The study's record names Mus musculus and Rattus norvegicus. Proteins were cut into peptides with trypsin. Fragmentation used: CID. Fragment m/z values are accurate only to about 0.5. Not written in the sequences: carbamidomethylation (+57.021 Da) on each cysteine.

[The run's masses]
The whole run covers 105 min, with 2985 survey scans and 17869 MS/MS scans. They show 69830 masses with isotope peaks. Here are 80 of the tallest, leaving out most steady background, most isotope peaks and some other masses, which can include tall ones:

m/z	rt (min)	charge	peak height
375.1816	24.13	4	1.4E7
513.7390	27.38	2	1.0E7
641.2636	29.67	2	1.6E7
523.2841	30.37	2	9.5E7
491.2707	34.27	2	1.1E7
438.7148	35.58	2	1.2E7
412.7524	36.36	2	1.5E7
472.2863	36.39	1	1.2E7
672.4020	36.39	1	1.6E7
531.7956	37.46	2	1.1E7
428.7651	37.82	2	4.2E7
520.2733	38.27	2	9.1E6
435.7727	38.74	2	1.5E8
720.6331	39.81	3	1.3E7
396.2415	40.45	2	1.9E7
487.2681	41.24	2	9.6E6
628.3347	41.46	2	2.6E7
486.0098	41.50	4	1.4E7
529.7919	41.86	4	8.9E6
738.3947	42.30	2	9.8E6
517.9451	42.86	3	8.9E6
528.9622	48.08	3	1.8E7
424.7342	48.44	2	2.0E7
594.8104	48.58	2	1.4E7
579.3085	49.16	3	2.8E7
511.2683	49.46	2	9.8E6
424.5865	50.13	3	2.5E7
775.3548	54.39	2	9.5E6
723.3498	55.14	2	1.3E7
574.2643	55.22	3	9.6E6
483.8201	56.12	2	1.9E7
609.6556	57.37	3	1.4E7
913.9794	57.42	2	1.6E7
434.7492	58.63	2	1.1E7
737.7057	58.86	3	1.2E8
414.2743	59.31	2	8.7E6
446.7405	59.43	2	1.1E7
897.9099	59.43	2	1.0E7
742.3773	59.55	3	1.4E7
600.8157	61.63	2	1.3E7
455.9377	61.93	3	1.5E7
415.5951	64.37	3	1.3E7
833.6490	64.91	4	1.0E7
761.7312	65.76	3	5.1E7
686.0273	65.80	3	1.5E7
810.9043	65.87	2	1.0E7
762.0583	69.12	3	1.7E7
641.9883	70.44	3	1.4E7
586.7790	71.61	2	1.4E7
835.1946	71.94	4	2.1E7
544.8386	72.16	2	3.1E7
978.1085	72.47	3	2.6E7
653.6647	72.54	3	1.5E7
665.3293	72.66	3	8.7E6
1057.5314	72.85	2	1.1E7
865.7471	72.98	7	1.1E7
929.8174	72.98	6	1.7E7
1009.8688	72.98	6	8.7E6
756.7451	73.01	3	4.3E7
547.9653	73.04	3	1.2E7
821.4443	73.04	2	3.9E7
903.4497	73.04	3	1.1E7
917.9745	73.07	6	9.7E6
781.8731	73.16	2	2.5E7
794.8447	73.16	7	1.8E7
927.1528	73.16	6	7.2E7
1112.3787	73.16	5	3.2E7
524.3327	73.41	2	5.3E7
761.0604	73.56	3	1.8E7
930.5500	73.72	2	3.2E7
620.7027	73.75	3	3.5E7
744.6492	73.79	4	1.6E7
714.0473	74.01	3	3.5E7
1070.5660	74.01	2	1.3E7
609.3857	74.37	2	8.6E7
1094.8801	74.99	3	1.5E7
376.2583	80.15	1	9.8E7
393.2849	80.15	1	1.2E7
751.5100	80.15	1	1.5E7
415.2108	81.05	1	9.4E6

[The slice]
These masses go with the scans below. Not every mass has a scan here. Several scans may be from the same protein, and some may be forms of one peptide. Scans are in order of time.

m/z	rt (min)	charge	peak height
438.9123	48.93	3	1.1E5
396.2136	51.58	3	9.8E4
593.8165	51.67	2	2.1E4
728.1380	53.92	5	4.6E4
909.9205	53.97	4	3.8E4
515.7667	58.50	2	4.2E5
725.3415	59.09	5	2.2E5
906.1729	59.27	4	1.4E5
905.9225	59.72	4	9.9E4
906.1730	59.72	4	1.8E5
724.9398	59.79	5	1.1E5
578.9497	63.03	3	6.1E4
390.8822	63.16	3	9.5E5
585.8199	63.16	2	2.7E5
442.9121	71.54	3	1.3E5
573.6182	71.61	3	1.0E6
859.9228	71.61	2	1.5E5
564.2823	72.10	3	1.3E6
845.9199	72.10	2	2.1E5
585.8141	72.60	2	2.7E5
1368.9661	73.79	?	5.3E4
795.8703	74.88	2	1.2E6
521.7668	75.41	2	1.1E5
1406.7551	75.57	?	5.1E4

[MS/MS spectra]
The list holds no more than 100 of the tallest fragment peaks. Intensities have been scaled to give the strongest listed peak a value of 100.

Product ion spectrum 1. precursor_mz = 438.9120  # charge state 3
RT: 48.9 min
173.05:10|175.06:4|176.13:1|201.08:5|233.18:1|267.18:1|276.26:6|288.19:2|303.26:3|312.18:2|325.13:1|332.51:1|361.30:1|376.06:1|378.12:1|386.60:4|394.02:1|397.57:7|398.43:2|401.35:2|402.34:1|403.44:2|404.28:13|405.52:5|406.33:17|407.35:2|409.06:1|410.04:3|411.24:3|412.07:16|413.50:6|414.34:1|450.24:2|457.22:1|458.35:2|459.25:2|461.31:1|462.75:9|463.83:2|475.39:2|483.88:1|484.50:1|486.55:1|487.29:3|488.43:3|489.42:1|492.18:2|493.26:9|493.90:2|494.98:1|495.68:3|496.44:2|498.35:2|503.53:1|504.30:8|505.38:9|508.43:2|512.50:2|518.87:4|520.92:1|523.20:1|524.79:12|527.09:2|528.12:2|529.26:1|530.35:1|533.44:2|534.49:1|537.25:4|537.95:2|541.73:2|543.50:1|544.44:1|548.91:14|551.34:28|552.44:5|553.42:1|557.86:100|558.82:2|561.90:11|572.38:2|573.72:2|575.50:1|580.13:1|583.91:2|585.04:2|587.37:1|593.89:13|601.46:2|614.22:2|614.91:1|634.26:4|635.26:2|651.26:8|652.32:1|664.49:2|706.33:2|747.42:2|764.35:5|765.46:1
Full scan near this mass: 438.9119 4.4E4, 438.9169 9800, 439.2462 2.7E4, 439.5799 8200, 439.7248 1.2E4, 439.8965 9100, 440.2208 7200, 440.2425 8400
Explained peaks: 175.06 is y1 +R, 303.26 is y2 +K, 404.28 is y3 +T, 551.34 is y4 +F, 406.33 is y6^2+ +FL, 537.25 is y8^2+ +M(ox)D, 593.89 is y9^2+ +L, 504.30 is b4, 651.26 is b5 +F, 764.35 is b6 +L, 634.26 is b5-NH3, 561.90 is b9-H2O^2+, 552.44 is y4 13C, 635.26 is b5-NH3 13C, 652.32 is b5 13C, 765.46 is b6 13C
Candidates, best first:
#1 KLM(ox)DFLFTKR | 0.99
Protein: Sodium-driven chloride bicarbonate exchanger (Slc4a10, Q5DTL9)

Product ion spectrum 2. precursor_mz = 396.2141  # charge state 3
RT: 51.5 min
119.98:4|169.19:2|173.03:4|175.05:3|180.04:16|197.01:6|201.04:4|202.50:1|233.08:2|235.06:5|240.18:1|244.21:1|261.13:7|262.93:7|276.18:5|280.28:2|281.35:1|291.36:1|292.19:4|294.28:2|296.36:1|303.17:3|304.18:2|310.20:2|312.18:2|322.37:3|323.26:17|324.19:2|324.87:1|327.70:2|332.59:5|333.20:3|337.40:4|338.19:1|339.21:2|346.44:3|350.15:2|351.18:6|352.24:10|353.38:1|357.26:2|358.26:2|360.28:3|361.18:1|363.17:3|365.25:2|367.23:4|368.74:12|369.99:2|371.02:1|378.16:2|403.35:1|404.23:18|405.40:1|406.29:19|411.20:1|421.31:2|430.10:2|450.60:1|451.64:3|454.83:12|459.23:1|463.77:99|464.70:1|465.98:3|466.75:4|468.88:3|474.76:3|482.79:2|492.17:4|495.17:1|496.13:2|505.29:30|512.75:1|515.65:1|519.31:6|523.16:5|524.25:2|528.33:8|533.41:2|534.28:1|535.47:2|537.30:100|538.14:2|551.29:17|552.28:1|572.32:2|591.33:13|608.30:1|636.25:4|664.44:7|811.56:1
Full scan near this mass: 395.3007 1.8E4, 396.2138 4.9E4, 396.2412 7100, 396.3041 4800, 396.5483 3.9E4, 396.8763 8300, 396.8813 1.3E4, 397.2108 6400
Relative to scan 1, the neutral mass is about 128.09 Da lighter. Recurring here: that scan's y1, y2, y3, y4, y6^2+ and y8^2+. Shifted by that mass: that scan's b5 to 523.16 (b4 here), b6 to 636.25 (b5 here).
Explained peaks: 175.05 is y1 +R, 303.17 is y2 +K, 404.23 is y3 +T, 551.29 is y4 +F, 276.18 is y4^2+, 664.44 is y5 +L, 406.29 is y6^2+ +F, 463.77 is y7^2+ +D, 537.30 is y8^2+ +M(ox), 261.13 is b2 +LM(ox), 523.16 is b4 +DF, 636.25 is b5 +L, 454.83 is y7-H2O^2+, 528.33 is y8-H2O^2+, 233.08 is a2, 119.98 is Imm-F, 405.40 is y3 13C, 524.25 is b4 13C, 552.28 is y4 13C
Candidates, best first:
#1 LM(ox)DFLFTKR | 0.99
Protein: Sodium-driven chloride bicarbonate exchanger (Slc4a10, Q5DTL9)

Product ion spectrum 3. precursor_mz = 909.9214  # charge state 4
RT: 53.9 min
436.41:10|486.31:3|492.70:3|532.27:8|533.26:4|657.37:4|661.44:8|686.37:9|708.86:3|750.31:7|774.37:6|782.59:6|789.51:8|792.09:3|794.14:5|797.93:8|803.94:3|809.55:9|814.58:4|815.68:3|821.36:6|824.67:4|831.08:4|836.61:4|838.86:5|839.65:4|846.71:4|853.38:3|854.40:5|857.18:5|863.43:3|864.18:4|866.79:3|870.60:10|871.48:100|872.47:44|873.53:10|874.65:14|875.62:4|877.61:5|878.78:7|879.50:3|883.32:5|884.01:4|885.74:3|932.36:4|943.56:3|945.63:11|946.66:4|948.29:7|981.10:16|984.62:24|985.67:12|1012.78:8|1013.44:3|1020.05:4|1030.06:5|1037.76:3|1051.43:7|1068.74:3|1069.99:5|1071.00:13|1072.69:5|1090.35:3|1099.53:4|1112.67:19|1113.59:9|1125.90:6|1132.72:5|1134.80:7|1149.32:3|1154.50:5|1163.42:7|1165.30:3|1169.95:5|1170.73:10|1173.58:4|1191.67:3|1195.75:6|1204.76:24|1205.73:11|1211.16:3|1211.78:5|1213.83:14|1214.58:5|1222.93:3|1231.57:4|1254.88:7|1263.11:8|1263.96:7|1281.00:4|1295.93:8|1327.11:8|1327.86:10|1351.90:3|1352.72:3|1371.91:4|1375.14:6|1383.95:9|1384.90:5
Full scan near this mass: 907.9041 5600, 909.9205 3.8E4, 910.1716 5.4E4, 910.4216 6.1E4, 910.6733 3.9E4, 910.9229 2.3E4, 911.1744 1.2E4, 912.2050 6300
Explained peaks: 532.27 is y4, 661.44 is y5 +E, 774.37 is y6 +L, 871.48 is y7 +P, 436.41 is y7^2+, 984.62 is y8 +L, 1112.67 is y9 +Q, 1211.78 is y10 +V, 945.63 is y16^2+, 981.10 is y17^2+ +A, 486.31 is b4, 686.37 is b6 +AE, 814.58 is b7 +K, 943.56 is b8 +E, 874.65 is b15^2+, 1012.78 is b17^2+ +M(ox)E, 1069.99 is b18^2+ +D, 1213.83 is b21^2+ +EGT, 809.55 is b21^3+, 1263.11 is b22^2+ +V, 1327.11 is b23^2+ +Q, 1383.95 is b24^2+ +L, 1204.76 is b21-H2O^2+, 872.47 is y7 13C, 985.67 is y8 13C, 1113.59 is y9 13C
Candidates, best first:
#1 KLEDAEKEEEQSM(ox)LAM(ox)EDEGTVQLPLEGHYR | 0.99
Protein: Sodium-driven chloride bicarbonate exchanger (Slc4a10, Q5DTL9)

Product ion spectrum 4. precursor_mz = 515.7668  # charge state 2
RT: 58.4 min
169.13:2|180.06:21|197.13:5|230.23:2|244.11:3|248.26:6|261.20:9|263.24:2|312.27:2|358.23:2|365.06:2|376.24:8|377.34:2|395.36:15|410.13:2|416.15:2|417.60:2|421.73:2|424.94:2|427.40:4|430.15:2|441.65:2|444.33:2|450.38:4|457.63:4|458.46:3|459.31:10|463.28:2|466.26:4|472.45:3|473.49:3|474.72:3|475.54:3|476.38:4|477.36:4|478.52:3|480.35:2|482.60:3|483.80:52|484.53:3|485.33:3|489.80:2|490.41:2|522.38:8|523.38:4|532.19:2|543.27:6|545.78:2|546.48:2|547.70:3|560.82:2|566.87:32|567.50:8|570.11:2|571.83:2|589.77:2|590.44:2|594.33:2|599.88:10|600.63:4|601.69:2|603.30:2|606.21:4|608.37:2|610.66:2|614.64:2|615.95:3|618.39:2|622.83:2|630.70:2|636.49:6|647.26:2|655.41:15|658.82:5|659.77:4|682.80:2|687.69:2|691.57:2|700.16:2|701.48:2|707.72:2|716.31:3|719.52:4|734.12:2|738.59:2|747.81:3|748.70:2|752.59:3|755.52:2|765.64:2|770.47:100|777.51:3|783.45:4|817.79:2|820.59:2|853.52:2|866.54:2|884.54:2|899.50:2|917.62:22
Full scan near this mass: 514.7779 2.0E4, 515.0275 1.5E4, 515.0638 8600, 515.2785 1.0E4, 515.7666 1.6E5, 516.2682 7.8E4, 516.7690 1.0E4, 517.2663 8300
Against scan 2, the neutral mass is about 156.10 Da lighter. The peaks in common include scan 2's b2 and b5. Moved by the same mass, divided by the ion's charge: that scan's y3 to 248.26 (y2 here), y4 to 395.36 (y3 here), y8^2+ to 459.31 (y7^2+ here).
Explained peaks: 248.26 is y2 +TK, 395.36 is y3 +F, 655.41 is y5 +FL, 770.47 is y6 +D, 917.62 is y7 +M(ox), 459.31 is y7^2+, 261.20 is b2 +LM(ox), 376.24 is b3 +D, 636.49 is b5 +FL, 783.45 is b6 +F, 618.39 is b5-H2O, 866.54 is b7-H2O, 608.37 is a5
Candidates, best first:
#1 LM(ox)DFLFTK | 0.99
Protein: Sodium-driven chloride bicarbonate exchanger (Slc4a10, Q5DTL9)

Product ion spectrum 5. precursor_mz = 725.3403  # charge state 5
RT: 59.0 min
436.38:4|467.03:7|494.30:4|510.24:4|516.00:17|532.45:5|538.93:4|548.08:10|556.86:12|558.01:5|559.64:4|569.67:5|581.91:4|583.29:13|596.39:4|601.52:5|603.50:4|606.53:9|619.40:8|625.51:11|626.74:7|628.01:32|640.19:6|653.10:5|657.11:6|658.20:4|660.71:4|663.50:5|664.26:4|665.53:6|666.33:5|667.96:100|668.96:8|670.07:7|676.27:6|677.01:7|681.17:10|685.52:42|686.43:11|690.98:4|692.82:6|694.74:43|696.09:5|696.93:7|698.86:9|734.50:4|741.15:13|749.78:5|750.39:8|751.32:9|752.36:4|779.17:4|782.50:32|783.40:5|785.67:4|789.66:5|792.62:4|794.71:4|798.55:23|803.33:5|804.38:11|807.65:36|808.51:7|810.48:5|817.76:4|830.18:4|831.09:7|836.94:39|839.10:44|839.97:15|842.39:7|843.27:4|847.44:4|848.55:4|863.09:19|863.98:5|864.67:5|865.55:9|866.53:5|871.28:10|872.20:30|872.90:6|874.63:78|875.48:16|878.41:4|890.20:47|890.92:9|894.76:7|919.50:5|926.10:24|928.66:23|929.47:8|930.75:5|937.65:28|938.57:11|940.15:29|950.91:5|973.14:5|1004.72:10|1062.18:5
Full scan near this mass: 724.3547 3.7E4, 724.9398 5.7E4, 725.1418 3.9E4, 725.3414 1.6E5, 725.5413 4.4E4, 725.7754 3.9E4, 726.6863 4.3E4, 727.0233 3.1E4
Explained peaks: 871.28 is y7, 556.86 is y9^2+ +QL, 606.53 is y10^2+ +V, 685.52 is y12^2+ +GT, 872.20 is y15^2+ +EDE, 937.65 is y16^2+ +M, 625.51 is y16^3+, 782.50 is b13^2+, 839.10 is b14^2+ +L, 874.63 is b15^2+ +A, 940.15 is b16^2+ +M, 1004.72 is b17^2+ +E, 863.09 is y15-H2O^2+, 865.55 is b15-H2O^2+, 807.65 is y21^3+ or y14^2+
Candidates, best first:
#1 KLEDAEKEEEQSM(ox)LAMEDEGTVQLPLEGHYR at M+2 | 0.98
Protein: Sodium-driven chloride bicarbonate exchanger (Slc4a10, Q5DTL9)

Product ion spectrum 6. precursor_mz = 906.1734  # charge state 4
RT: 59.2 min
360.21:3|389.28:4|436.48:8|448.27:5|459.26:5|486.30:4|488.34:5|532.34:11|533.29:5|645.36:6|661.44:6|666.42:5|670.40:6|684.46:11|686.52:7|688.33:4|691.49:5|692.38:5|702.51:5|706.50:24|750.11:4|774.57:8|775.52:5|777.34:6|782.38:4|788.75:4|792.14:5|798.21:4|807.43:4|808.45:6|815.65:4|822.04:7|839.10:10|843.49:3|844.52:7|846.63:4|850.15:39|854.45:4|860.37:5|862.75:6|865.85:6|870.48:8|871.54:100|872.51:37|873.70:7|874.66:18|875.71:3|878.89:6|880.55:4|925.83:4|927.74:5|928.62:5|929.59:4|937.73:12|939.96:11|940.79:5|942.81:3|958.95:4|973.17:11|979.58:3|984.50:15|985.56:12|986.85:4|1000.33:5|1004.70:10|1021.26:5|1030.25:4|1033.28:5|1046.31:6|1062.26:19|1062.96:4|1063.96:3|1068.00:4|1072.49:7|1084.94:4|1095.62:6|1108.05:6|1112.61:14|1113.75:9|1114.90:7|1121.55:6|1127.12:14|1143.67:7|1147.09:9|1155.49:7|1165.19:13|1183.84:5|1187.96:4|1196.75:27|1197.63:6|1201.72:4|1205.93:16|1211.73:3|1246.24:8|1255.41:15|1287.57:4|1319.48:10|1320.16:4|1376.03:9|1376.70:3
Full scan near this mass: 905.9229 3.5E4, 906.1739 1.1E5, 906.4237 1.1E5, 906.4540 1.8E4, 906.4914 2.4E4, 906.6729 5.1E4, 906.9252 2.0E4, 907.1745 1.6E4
Explained peaks: 532.34 is y4, 661.44 is y5 +E, 774.57 is y6 +L, 871.54 is y7 +P, 984.50 is y8 +L, 1112.61 is y9 +Q, 1211.73 is y10 +V, 937.73 is y16^2+, 973.17 is y17^2+ +A, 1165.19 is y30^3+, 486.30 is b4, 686.52 is b6 +AE, 1072.49 is b9 +KEE, 839.10 is b14^2+, 874.66 is b15^2+ +A, 939.96 is b16^2+ +M, 1004.70 is b17^2+ +E, 1062.26 is b18^2+ +D, 1205.93 is b21^2+ +EGT, 1255.41 is b22^2+ +V, 1319.48 is b23^2+ +Q, 1376.03 is b24^2+ +L, 1196.75 is b21-H2O^2+, 533.29 is y4 13C, 872.51 is y7 13C, 985.56 is y8 13C, 1113.75 is y9 13C
Candidates, best first:
#1 KLEDAEKEEEQSM(ox)LAMEDEGTVQLPLEGHYR at M+1 | 0.95
Protein: Sodium-driven chloride bicarbonate exchanger (Slc4a10, Q5DTL9)

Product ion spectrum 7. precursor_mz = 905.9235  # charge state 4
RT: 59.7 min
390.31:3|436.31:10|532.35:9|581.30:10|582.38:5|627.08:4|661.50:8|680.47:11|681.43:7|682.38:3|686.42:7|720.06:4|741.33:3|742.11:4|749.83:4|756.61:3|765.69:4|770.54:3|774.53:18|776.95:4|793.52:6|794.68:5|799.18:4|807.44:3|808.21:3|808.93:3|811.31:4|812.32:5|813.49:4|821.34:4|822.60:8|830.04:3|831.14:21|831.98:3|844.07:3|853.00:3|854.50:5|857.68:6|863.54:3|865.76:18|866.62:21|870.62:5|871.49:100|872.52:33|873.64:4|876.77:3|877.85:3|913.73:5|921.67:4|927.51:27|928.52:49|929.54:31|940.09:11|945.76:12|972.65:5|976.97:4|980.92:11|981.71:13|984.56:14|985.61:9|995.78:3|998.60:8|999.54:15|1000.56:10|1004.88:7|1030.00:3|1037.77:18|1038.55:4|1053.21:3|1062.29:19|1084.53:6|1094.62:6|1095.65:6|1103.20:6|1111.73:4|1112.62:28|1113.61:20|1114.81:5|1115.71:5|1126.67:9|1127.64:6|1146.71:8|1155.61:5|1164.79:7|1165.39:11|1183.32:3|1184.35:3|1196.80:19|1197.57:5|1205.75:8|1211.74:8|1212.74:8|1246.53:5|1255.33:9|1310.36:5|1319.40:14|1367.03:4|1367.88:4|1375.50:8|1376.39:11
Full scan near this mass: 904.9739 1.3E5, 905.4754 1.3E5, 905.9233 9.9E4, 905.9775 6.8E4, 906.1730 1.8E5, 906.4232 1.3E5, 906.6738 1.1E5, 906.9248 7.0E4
Compared with scan 3, the neutral mass is about 15.99 Da lighter. Shared peaks include that scan's y5, y7, y7^2+, y8, y9, y10, y16^2+ and y17^2+. Shifted by that mass, divided by the ion's charge: scan 3's b15^2+ to 866.62, b18^2+ to 1062.29, b22^2+ to 1255.33, b23^2+ to 1319.40, b24^2+ to 1375.50.
Explained peaks: 532.35 is y4, 661.50 is y5 +E, 871.49 is y7 +PL, 436.31 is y7^2+, 984.56 is y8 +L, 1112.62 is y9 +Q, 1211.74 is y10 +V, 945.76 is y16^2+, 980.92 is y17^2+ +A, 1037.77 is y18^2+ +L, 1103.20 is y19^2+ +M, 686.42 is b6, 831.14 is b14^2+, 866.62 is b15^2+ +A, 940.09 is b16^2+ +M(ox), 1062.29 is b18^2+ +ED, 1126.67 is b19^2+ +E, 1255.33 is b22^2+ +GTV, 1319.40 is b23^2+ +Q, 1375.50 is b24^2+ +L, 1196.80 is b21-H2O^2+, 774.53 is y6 or b13^2+, 872.52 is y7 13C, 985.61 is y8 13C, 1113.61 is y9 13C
Candidates, best first:
#1 KLEDAEKEEEQSMLAM(ox)EDEGTVQLPLEGHYR | 0.98
Protein: Sodium-driven chloride bicarbonate exchanger (Slc4a10, Q5DTL9)

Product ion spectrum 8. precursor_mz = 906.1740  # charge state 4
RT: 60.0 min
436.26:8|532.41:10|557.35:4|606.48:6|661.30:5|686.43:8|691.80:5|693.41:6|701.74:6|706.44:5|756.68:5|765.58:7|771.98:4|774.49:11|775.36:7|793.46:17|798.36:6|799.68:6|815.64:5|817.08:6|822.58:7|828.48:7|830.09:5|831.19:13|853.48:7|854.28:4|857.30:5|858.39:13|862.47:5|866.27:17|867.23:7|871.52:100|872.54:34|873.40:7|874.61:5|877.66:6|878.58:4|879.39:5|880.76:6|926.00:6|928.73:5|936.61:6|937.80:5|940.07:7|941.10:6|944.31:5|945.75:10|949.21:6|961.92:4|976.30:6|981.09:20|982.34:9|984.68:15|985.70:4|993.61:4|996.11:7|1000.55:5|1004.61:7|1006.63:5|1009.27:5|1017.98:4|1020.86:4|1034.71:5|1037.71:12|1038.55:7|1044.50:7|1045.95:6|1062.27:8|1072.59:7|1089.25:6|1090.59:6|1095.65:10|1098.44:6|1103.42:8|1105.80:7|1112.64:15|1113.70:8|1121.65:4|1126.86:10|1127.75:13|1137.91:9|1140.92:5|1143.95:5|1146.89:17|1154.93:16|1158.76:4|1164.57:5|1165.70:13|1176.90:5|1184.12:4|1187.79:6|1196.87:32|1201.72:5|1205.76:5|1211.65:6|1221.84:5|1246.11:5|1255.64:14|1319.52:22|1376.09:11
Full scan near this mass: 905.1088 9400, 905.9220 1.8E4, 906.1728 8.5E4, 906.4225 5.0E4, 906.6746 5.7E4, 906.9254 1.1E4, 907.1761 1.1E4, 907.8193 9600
Explained peaks: 532.41 is y4, 661.30 is y5 +E, 774.49 is y6 +L, 871.52 is y7 +P, 984.68 is y8 +L, 1112.64 is y9 +Q, 1211.65 is y10 +V, 945.75 is y16^2+, 981.09 is y17^2+ +A, 1037.71 is y18^2+ +L, 1103.42 is y19^2+ +M, 1146.89 is y20^2+ +S, 557.35 is b5, 686.43 is b6 +E, 1072.59 is b9 +KEE, 831.19 is b14^2+, 1062.27 is b18^2+, 1126.86 is b19^2+ +E, 1154.93 is b20^2+ +G, 1319.52 is b23^2+ +TVQ, 1376.09 is b24^2+ +L, 853.48 is y7-H2O, 1196.87 is b21-H2O^2+, 1095.65 is y9-NH3 or b29^3+, 775.36 is y6 13C, 872.54 is y7 13C, 985.70 is y8 13C, 1113.70 is y9 13C
Candidates, best first:
#1 KLEDAEKEEEQSMLAM(ox)EDEGTVQLPLEGHYR at M+1 | 0.95
Protein: Sodium-driven chloride bicarbonate exchanger (Slc4a10, Q5DTL9)

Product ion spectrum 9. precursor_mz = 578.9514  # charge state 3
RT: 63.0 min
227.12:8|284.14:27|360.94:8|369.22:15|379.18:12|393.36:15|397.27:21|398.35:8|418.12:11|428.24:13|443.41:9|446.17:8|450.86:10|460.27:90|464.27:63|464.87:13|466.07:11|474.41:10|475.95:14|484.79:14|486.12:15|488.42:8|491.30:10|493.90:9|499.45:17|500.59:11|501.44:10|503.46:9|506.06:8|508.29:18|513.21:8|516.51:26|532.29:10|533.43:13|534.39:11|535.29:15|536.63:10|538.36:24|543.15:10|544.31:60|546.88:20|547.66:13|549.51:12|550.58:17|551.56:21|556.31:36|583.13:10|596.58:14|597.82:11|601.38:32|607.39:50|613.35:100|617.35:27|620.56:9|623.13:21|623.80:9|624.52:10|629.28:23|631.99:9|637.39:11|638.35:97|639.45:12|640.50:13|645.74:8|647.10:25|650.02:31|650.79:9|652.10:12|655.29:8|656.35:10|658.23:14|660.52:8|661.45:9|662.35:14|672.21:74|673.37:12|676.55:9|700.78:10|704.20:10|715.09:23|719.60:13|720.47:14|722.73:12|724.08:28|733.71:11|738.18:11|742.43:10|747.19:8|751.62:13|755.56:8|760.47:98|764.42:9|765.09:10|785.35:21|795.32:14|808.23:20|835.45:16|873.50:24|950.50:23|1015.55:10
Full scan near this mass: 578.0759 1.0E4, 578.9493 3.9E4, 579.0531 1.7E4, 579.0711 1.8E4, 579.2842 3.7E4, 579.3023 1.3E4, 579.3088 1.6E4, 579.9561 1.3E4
Explained peaks: 460.27 is y4, 607.39 is y5 +M(ox), 720.47 is y6 +L, 360.94 is y6^2+, 835.45 is y7 +D, 950.50 is y8 +D, 475.95 is y8^2+, 532.29 is y9^2+ +L, 672.21 is b5, 785.35 is b6 +L, 450.86 is b7^2+ +D, 1015.55 is b8 +D, 508.29 is b8^2+, 638.35 is b10^2+ +LM(ox), 751.62 is b12^2+ +PE, 673.37 is b5 13C
Candidates, best first:
#1 RELSWLDDLM(ox)PESK | 0.99
Protein: Sodium-driven chloride bicarbonate exchanger (Slc4a10, Q5DTL9) (or a close relative)

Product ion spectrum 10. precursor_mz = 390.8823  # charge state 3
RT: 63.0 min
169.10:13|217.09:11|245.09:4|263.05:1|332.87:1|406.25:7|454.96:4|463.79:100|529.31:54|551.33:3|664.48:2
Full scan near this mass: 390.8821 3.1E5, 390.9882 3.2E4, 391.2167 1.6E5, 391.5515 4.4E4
Relative to scan 2, the neutral mass is about 16.00 Da lighter. Shared peaks include scan 2's y4, y5, y6^2+ and y7^2+. Moved by the same mass, divided by the ion's charge: that scan's b2 to 245.09, y8^2+ to 529.31.
Explained peaks: 551.33 is y4, 664.48 is y5 +L, 406.25 is y6^2+ +F, 463.79 is y7^2+ +D, 529.31 is y8^2+ +M, 245.09 is b2 +LM, 454.96 is y7-H2O^2+, 217.09 is a2
Candidates, best first:
#1 LMDFLFTKR | 0.99
Protein: Sodium-driven chloride bicarbonate exchanger (Slc4a10, Q5DTL9)

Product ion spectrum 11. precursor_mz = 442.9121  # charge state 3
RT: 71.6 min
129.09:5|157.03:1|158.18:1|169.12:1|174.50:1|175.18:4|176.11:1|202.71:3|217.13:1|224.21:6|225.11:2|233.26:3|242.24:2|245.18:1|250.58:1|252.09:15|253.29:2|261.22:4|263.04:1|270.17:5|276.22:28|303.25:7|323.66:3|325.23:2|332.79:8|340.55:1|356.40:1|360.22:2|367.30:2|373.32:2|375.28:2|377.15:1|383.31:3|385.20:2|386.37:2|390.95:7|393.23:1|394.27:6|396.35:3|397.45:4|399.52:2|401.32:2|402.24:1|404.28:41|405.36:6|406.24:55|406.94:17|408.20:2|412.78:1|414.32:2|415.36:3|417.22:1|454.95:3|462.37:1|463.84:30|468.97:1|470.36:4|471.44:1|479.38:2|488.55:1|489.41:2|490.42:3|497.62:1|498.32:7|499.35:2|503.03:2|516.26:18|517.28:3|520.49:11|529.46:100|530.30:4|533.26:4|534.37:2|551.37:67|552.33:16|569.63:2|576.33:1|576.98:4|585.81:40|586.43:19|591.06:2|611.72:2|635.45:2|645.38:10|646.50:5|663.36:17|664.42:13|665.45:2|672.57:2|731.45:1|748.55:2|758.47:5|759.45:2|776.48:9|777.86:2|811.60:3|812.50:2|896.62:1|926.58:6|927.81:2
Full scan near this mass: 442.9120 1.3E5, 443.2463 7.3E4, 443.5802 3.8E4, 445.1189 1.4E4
Compared with scan 1, the neutral mass is about 12.00 Da heavier. Shared peaks include that scan's y1, y2, y3, y4 and y6^2+. Moved by the same mass: that scan's b4 to 516.26, b5 to 663.36, b6 to 776.48.
Explained peaks: 175.18 is y1 +R, 303.25 is y2 +K, 404.28 is y3 +T, 202.71 is y3^2+, 551.37 is y4 +F, 276.22 is y4^2+, 811.60 is y6 +FL, 406.24 is y6^2+, 926.58 is y7 +D, 463.84 is y7^2+, 529.46 is y8^2+ +M, 585.81 is y9^2+ +L, 270.17 is b2 +(fo)-KL, 516.26 is b4 +MD, 663.36 is b5 +F, 776.48 is b6 +L, 386.37 is y3-H2O, 520.49 is y8-H2O^2+, 383.31 is b3-H2O, 498.32 is b4-H2O, 645.38 is b5-H2O, 758.47 is b6-H2O, 129.09 is a1, 242.24 is a2, 405.36 is y3 13C, 499.35 is b4-H2O 13C, 517.28 is b4 13C, 552.33 is y4 13C, 646.50 is b5-H2O 13C, 759.45 is b6-H2O 13C
Candidates, best first:
#1 (fo)-KLMDFLFTKR | 0.90
Protein: Sodium-driven chloride bicarbonate exchanger (Slc4a10, Q5DTL9)

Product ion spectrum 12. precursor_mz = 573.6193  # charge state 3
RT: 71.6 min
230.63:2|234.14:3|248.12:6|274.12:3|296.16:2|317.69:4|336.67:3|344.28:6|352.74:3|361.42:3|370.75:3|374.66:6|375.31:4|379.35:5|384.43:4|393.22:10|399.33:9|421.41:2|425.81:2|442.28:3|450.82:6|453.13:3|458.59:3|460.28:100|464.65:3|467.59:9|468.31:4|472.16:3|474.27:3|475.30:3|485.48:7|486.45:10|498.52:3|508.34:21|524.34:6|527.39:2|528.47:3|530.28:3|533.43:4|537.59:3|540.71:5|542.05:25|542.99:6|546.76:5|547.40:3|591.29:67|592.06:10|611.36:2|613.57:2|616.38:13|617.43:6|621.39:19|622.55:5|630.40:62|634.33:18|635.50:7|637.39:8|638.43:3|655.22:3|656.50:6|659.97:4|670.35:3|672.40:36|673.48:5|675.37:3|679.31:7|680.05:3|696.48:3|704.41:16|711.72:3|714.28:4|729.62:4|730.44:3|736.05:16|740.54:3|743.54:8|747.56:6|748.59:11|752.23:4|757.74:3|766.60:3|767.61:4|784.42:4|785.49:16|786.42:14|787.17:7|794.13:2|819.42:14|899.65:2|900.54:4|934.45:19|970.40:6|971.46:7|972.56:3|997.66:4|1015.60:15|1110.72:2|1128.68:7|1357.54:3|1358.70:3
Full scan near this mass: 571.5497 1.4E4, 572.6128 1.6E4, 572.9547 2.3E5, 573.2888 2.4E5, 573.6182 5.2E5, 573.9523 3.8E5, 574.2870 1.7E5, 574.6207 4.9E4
Against scan 9, this peptide measures about 16.00 Da lighter. Shared peaks include scan 9's b5, b6, b7^2+, b8, b8^2+ and y4. Shifted by that mass, divided by the ion's charge: scan 9's b10^2+ to 630.40, b12^2+ to 743.54, y5 to 591.29, y6 to 704.41, y7 to 819.42.
Explained peaks: 234.14 is y2 +SK, 460.28 is y4 +PE, 591.29 is y5 +M, 704.41 is y6 +L, 819.42 is y7 +D, 934.45 is y8 +D, 467.59 is y8^2+, 524.34 is y9^2+ +L, 399.33 is b3 +REL, 486.45 is b4 +S, 672.40 is b5 +W, 785.49 is b6 +L, 393.22 is b6^2+, 900.54 is b7 +D, 450.82 is b7^2+, 1015.60 is b8 +D, 508.34 is b8^2+, 1128.68 is b9 +L, 630.40 is b10^2+ +M, 743.54 is b12^2+ +PE, 621.39 is b10-H2O^2+, 673.48 is b5 13C
Candidates, best first:
#1 RELSWLDDLMPESK | 0.99
Protein: Sodium-driven chloride bicarbonate exchanger (Slc4a10, Q5DTL9) (or a close relative)

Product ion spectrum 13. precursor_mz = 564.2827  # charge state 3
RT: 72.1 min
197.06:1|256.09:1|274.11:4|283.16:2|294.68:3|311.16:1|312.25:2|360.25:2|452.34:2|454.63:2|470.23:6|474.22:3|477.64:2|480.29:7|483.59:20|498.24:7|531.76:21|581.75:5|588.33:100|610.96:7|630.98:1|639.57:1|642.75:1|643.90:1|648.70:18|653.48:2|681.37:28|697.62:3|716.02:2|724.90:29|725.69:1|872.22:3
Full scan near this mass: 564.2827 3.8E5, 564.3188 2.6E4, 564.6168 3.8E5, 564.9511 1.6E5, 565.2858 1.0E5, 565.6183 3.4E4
Explained peaks: 588.33 is y5, 294.68 is y5^2+, 531.76 is y9^2+, 681.37 is y11^2+ +WL, 724.90 is y12^2+ +S, 483.59 is y12^3+, 498.24 is b4-H2O
Candidates, best first:
#1 ELSWLDDLMPESKK | 0.90
Protein: Sodium-driven chloride bicarbonate exchanger (Slc4a10, Q5DTL9) (or a close relative)

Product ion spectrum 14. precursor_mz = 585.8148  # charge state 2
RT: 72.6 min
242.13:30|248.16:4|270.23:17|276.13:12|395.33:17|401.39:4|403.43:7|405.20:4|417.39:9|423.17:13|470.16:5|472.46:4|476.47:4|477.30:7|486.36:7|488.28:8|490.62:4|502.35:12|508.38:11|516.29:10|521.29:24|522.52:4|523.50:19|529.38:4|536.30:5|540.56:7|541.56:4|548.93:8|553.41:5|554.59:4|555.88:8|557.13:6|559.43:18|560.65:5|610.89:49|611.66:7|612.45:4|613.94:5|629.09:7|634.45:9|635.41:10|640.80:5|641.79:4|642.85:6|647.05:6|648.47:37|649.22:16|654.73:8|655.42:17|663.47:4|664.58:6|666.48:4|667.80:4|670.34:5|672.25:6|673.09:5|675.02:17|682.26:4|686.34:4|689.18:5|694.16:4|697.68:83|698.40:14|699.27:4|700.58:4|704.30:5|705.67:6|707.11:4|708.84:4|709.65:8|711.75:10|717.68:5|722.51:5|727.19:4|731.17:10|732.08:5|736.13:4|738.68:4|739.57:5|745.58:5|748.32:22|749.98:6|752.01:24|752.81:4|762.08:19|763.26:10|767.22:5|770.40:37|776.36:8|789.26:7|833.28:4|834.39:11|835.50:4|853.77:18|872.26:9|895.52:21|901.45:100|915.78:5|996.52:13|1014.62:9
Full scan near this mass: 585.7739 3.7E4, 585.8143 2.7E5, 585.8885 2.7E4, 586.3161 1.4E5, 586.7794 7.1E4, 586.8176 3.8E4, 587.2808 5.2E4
Compared with scan 11, this peptide measures about 156.10 Da lighter. The peaks in common include that scan's b2, b4, b5 and b6. Shifted by that mass: that scan's y3 to 248.16 (y2 here), y4 to 395.33 (y3 here), y6 to 655.42 (y5 here), y7 to 770.40 (y6 here).
Explained peaks: 248.16 is y2 +TK, 395.33 is y3 +F, 508.38 is y4 +L, 655.42 is y5 +F, 770.40 is y6 +D, 901.45 is y7 +M, 1014.62 is y8 +L, 270.23 is b2 +K(fo)L, 401.39 is b3 +M, 516.29 is b4 +D, 663.47 is b5 +F, 776.36 is b6 +L, 242.13 is a2, 488.28 is a4, 895.52 is a7, 996.52 is y8-H2O or a8
Candidates, best first:
#1 K(fo)LMDFLFTK | 0.80
#2 (fo)-KLMDFLFTK | 0.10
Too few site-determining ions to place the modification firmly.
Protein: Sodium-driven chloride bicarbonate exchanger (Slc4a10, Q5DTL9)

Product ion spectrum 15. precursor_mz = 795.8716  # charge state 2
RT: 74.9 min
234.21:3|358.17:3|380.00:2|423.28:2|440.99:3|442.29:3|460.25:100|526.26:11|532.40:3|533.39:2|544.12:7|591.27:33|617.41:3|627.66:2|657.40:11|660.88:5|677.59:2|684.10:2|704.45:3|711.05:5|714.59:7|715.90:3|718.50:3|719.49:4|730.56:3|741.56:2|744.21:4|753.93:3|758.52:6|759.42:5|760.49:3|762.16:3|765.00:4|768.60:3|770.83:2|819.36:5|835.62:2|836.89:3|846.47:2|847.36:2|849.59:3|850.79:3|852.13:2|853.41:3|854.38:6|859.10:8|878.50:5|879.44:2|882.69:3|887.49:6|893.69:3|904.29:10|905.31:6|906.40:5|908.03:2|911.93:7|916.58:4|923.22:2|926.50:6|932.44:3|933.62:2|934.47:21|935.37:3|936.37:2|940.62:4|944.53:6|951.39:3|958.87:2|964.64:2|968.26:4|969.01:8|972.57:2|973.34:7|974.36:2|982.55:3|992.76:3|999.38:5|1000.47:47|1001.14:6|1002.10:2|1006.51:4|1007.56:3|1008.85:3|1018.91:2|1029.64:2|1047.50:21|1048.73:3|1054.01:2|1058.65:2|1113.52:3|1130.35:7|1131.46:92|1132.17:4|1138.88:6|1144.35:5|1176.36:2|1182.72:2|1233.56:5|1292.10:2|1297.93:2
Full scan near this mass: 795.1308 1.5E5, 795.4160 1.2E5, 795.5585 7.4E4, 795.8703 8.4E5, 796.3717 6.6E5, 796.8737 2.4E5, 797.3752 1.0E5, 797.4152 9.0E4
Relative to scan 12, the neutral mass is about 128.11 Da lighter. The peaks in common include that scan's y2, y4, y5, y6, y7 and y8. Moved by the same mass: that scan's b4 to 358.17 (b3 here), b6 to 657.40 (b5 here), b9 to 1000.47 (b8 here).
Explained peaks: 234.21 is y2 +SK, 460.25 is y4 +PE, 591.27 is y5 +M, 704.45 is y6 +L, 819.36 is y7 +D, 934.47 is y8 +D, 1047.50 is y9 +L, 1233.56 is y10 +W, 358.17 is b3 +(fo)-ELS, 657.40 is b5 +WL, 1000.47 is b8 +DDL, 1131.46 is b9 +M, 526.26 is b4-H2O, 982.55 is b8-H2O, 1113.52 is b9-H2O, 935.37 is y8 13C
Candidates, best first:
#1 (fo)-ELSWLDDLMPESK | 0.90
Protein: Sodium-driven chloride bicarbonate exchanger (Slc4a10, Q5DTL9) (or a close relative)

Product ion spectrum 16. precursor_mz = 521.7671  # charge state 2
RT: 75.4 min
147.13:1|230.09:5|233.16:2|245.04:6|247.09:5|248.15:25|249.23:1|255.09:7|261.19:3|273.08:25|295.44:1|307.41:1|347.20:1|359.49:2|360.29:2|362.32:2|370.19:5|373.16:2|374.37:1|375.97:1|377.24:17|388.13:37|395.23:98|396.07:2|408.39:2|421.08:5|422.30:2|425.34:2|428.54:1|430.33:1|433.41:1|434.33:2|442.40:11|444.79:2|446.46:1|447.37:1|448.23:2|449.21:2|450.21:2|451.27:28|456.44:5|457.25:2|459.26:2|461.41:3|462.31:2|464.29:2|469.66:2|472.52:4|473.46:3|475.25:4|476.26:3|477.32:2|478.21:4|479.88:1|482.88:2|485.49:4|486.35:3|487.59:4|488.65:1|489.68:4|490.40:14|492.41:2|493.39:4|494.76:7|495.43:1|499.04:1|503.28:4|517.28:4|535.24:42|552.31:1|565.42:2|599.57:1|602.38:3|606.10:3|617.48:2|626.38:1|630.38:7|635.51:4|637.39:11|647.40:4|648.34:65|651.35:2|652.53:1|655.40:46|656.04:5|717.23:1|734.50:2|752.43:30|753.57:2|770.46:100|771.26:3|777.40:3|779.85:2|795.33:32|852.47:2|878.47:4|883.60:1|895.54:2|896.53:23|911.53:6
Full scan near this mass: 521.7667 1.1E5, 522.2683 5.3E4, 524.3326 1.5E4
Against scan 4, the neutral mass is about 12.00 Da heavier. The peaks in common include that scan's y2, y3, y5 and y6. Moved by the same mass: scan 4's b2 to 273.08, b3 to 388.13, b5 to 648.34, b6 to 795.33.
Explained peaks: 248.15 is y2 +TK, 395.23 is y3 +F, 655.40 is y5 +FL, 770.46 is y6 +D, 451.27 is y7^2+ +M, 273.08 is b2 +(fo)-LM, 388.13 is b3 +D, 535.24 is b4 +F, 648.34 is b5 +L, 795.33 is b6 +F, 896.53 is b7 +T, 230.09 is y2-H2O, 377.24 is y3-H2O, 490.40 is y4-H2O, 637.39 is y5-H2O, 752.43 is y6-H2O, 442.40 is y7-H2O^2+, 255.09 is b2-H2O, 370.19 is b3-H2O, 517.28 is b4-H2O, 630.38 is b5-H2O, 777.40 is b6-H2O, 878.47 is b7-H2O, 396.07 is y3 13C, 753.57 is y6-H2O 13C
Candidates, best first:
#1 (fo)-LMDFLFTK | 0.90
Protein: Sodium-driven chloride bicarbonate exchanger (Slc4a10, Q5DTL9)

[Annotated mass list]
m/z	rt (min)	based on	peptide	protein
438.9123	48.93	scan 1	KLM(ox)DFLFTKR	Slc4a10
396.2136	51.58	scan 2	LM(ox)DFLFTKR	Slc4a10
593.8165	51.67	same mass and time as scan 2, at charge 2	LM(ox)DFLFTKR	Slc4a10
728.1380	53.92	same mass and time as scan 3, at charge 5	KLEDAEKEEEQSM(ox)LAM(ox)EDEGTVQLPLEGHYR	Slc4a10
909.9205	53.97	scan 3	KLEDAEKEEEQSM(ox)LAM(ox)EDEGTVQLPLEGHYR	Slc4a10
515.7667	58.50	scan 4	LM(ox)DFLFTK	Slc4a10
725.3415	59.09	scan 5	KLEDAEKEEEQSM(ox)LAMEDEGTVQLPLEGHYR at M+2	Slc4a10
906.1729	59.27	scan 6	KLEDAEKEEEQSM(ox)LAMEDEGTVQLPLEGHYR at M+1	Slc4a10
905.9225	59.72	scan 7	KLEDAEKEEEQSMLAM(ox)EDEGTVQLPLEGHYR	Slc4a10
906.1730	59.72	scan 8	KLEDAEKEEEQSMLAM(ox)EDEGTVQLPLEGHYR at M+1	Slc4a10
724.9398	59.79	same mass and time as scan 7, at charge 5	KLEDAEKEEEQSMLAM(ox)EDEGTVQLPLEGHYR	Slc4a10
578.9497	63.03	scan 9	RELSWLDDLM(ox)PESK	Slc4a10 (or a close relative)
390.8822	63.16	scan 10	LMDFLFTKR	Slc4a10
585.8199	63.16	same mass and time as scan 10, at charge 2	LMDFLFTKR	Slc4a10
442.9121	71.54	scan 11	(fo)-KLMDFLFTKR	Slc4a10
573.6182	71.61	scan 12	RELSWLDDLMPESK	Slc4a10 (or a close relative)
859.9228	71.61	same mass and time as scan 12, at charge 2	RELSWLDDLMPESK	Slc4a10 (or a close relative)
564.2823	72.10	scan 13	ELSWLDDLMPESKK	Slc4a10 (or a close relative)
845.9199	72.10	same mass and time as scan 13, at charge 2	ELSWLDDLMPESKK	Slc4a10 (or a close relative)
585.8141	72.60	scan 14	K(fo)LMDFLFTK (site uncertain)	Slc4a10
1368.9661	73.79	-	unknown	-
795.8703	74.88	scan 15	(fo)-ELSWLDDLMPESK	Slc4a10 (or a close relative)
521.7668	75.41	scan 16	(fo)-LMDFLFTK	Slc4a10
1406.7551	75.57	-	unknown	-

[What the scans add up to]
- Scans 1, 2, 3, 4, 5, 6, 7, 8, 9, 10, 11, 12, 13, 14, 15 and 16: 8 peptides of Sodium-driven chloride bicarbonate exchanger (Slc4a10, Q5DTL9). These scans cover residues 1021-1044 and 1046-1076 of its 1118 residues. 3 of the peptides could also come from a close relative.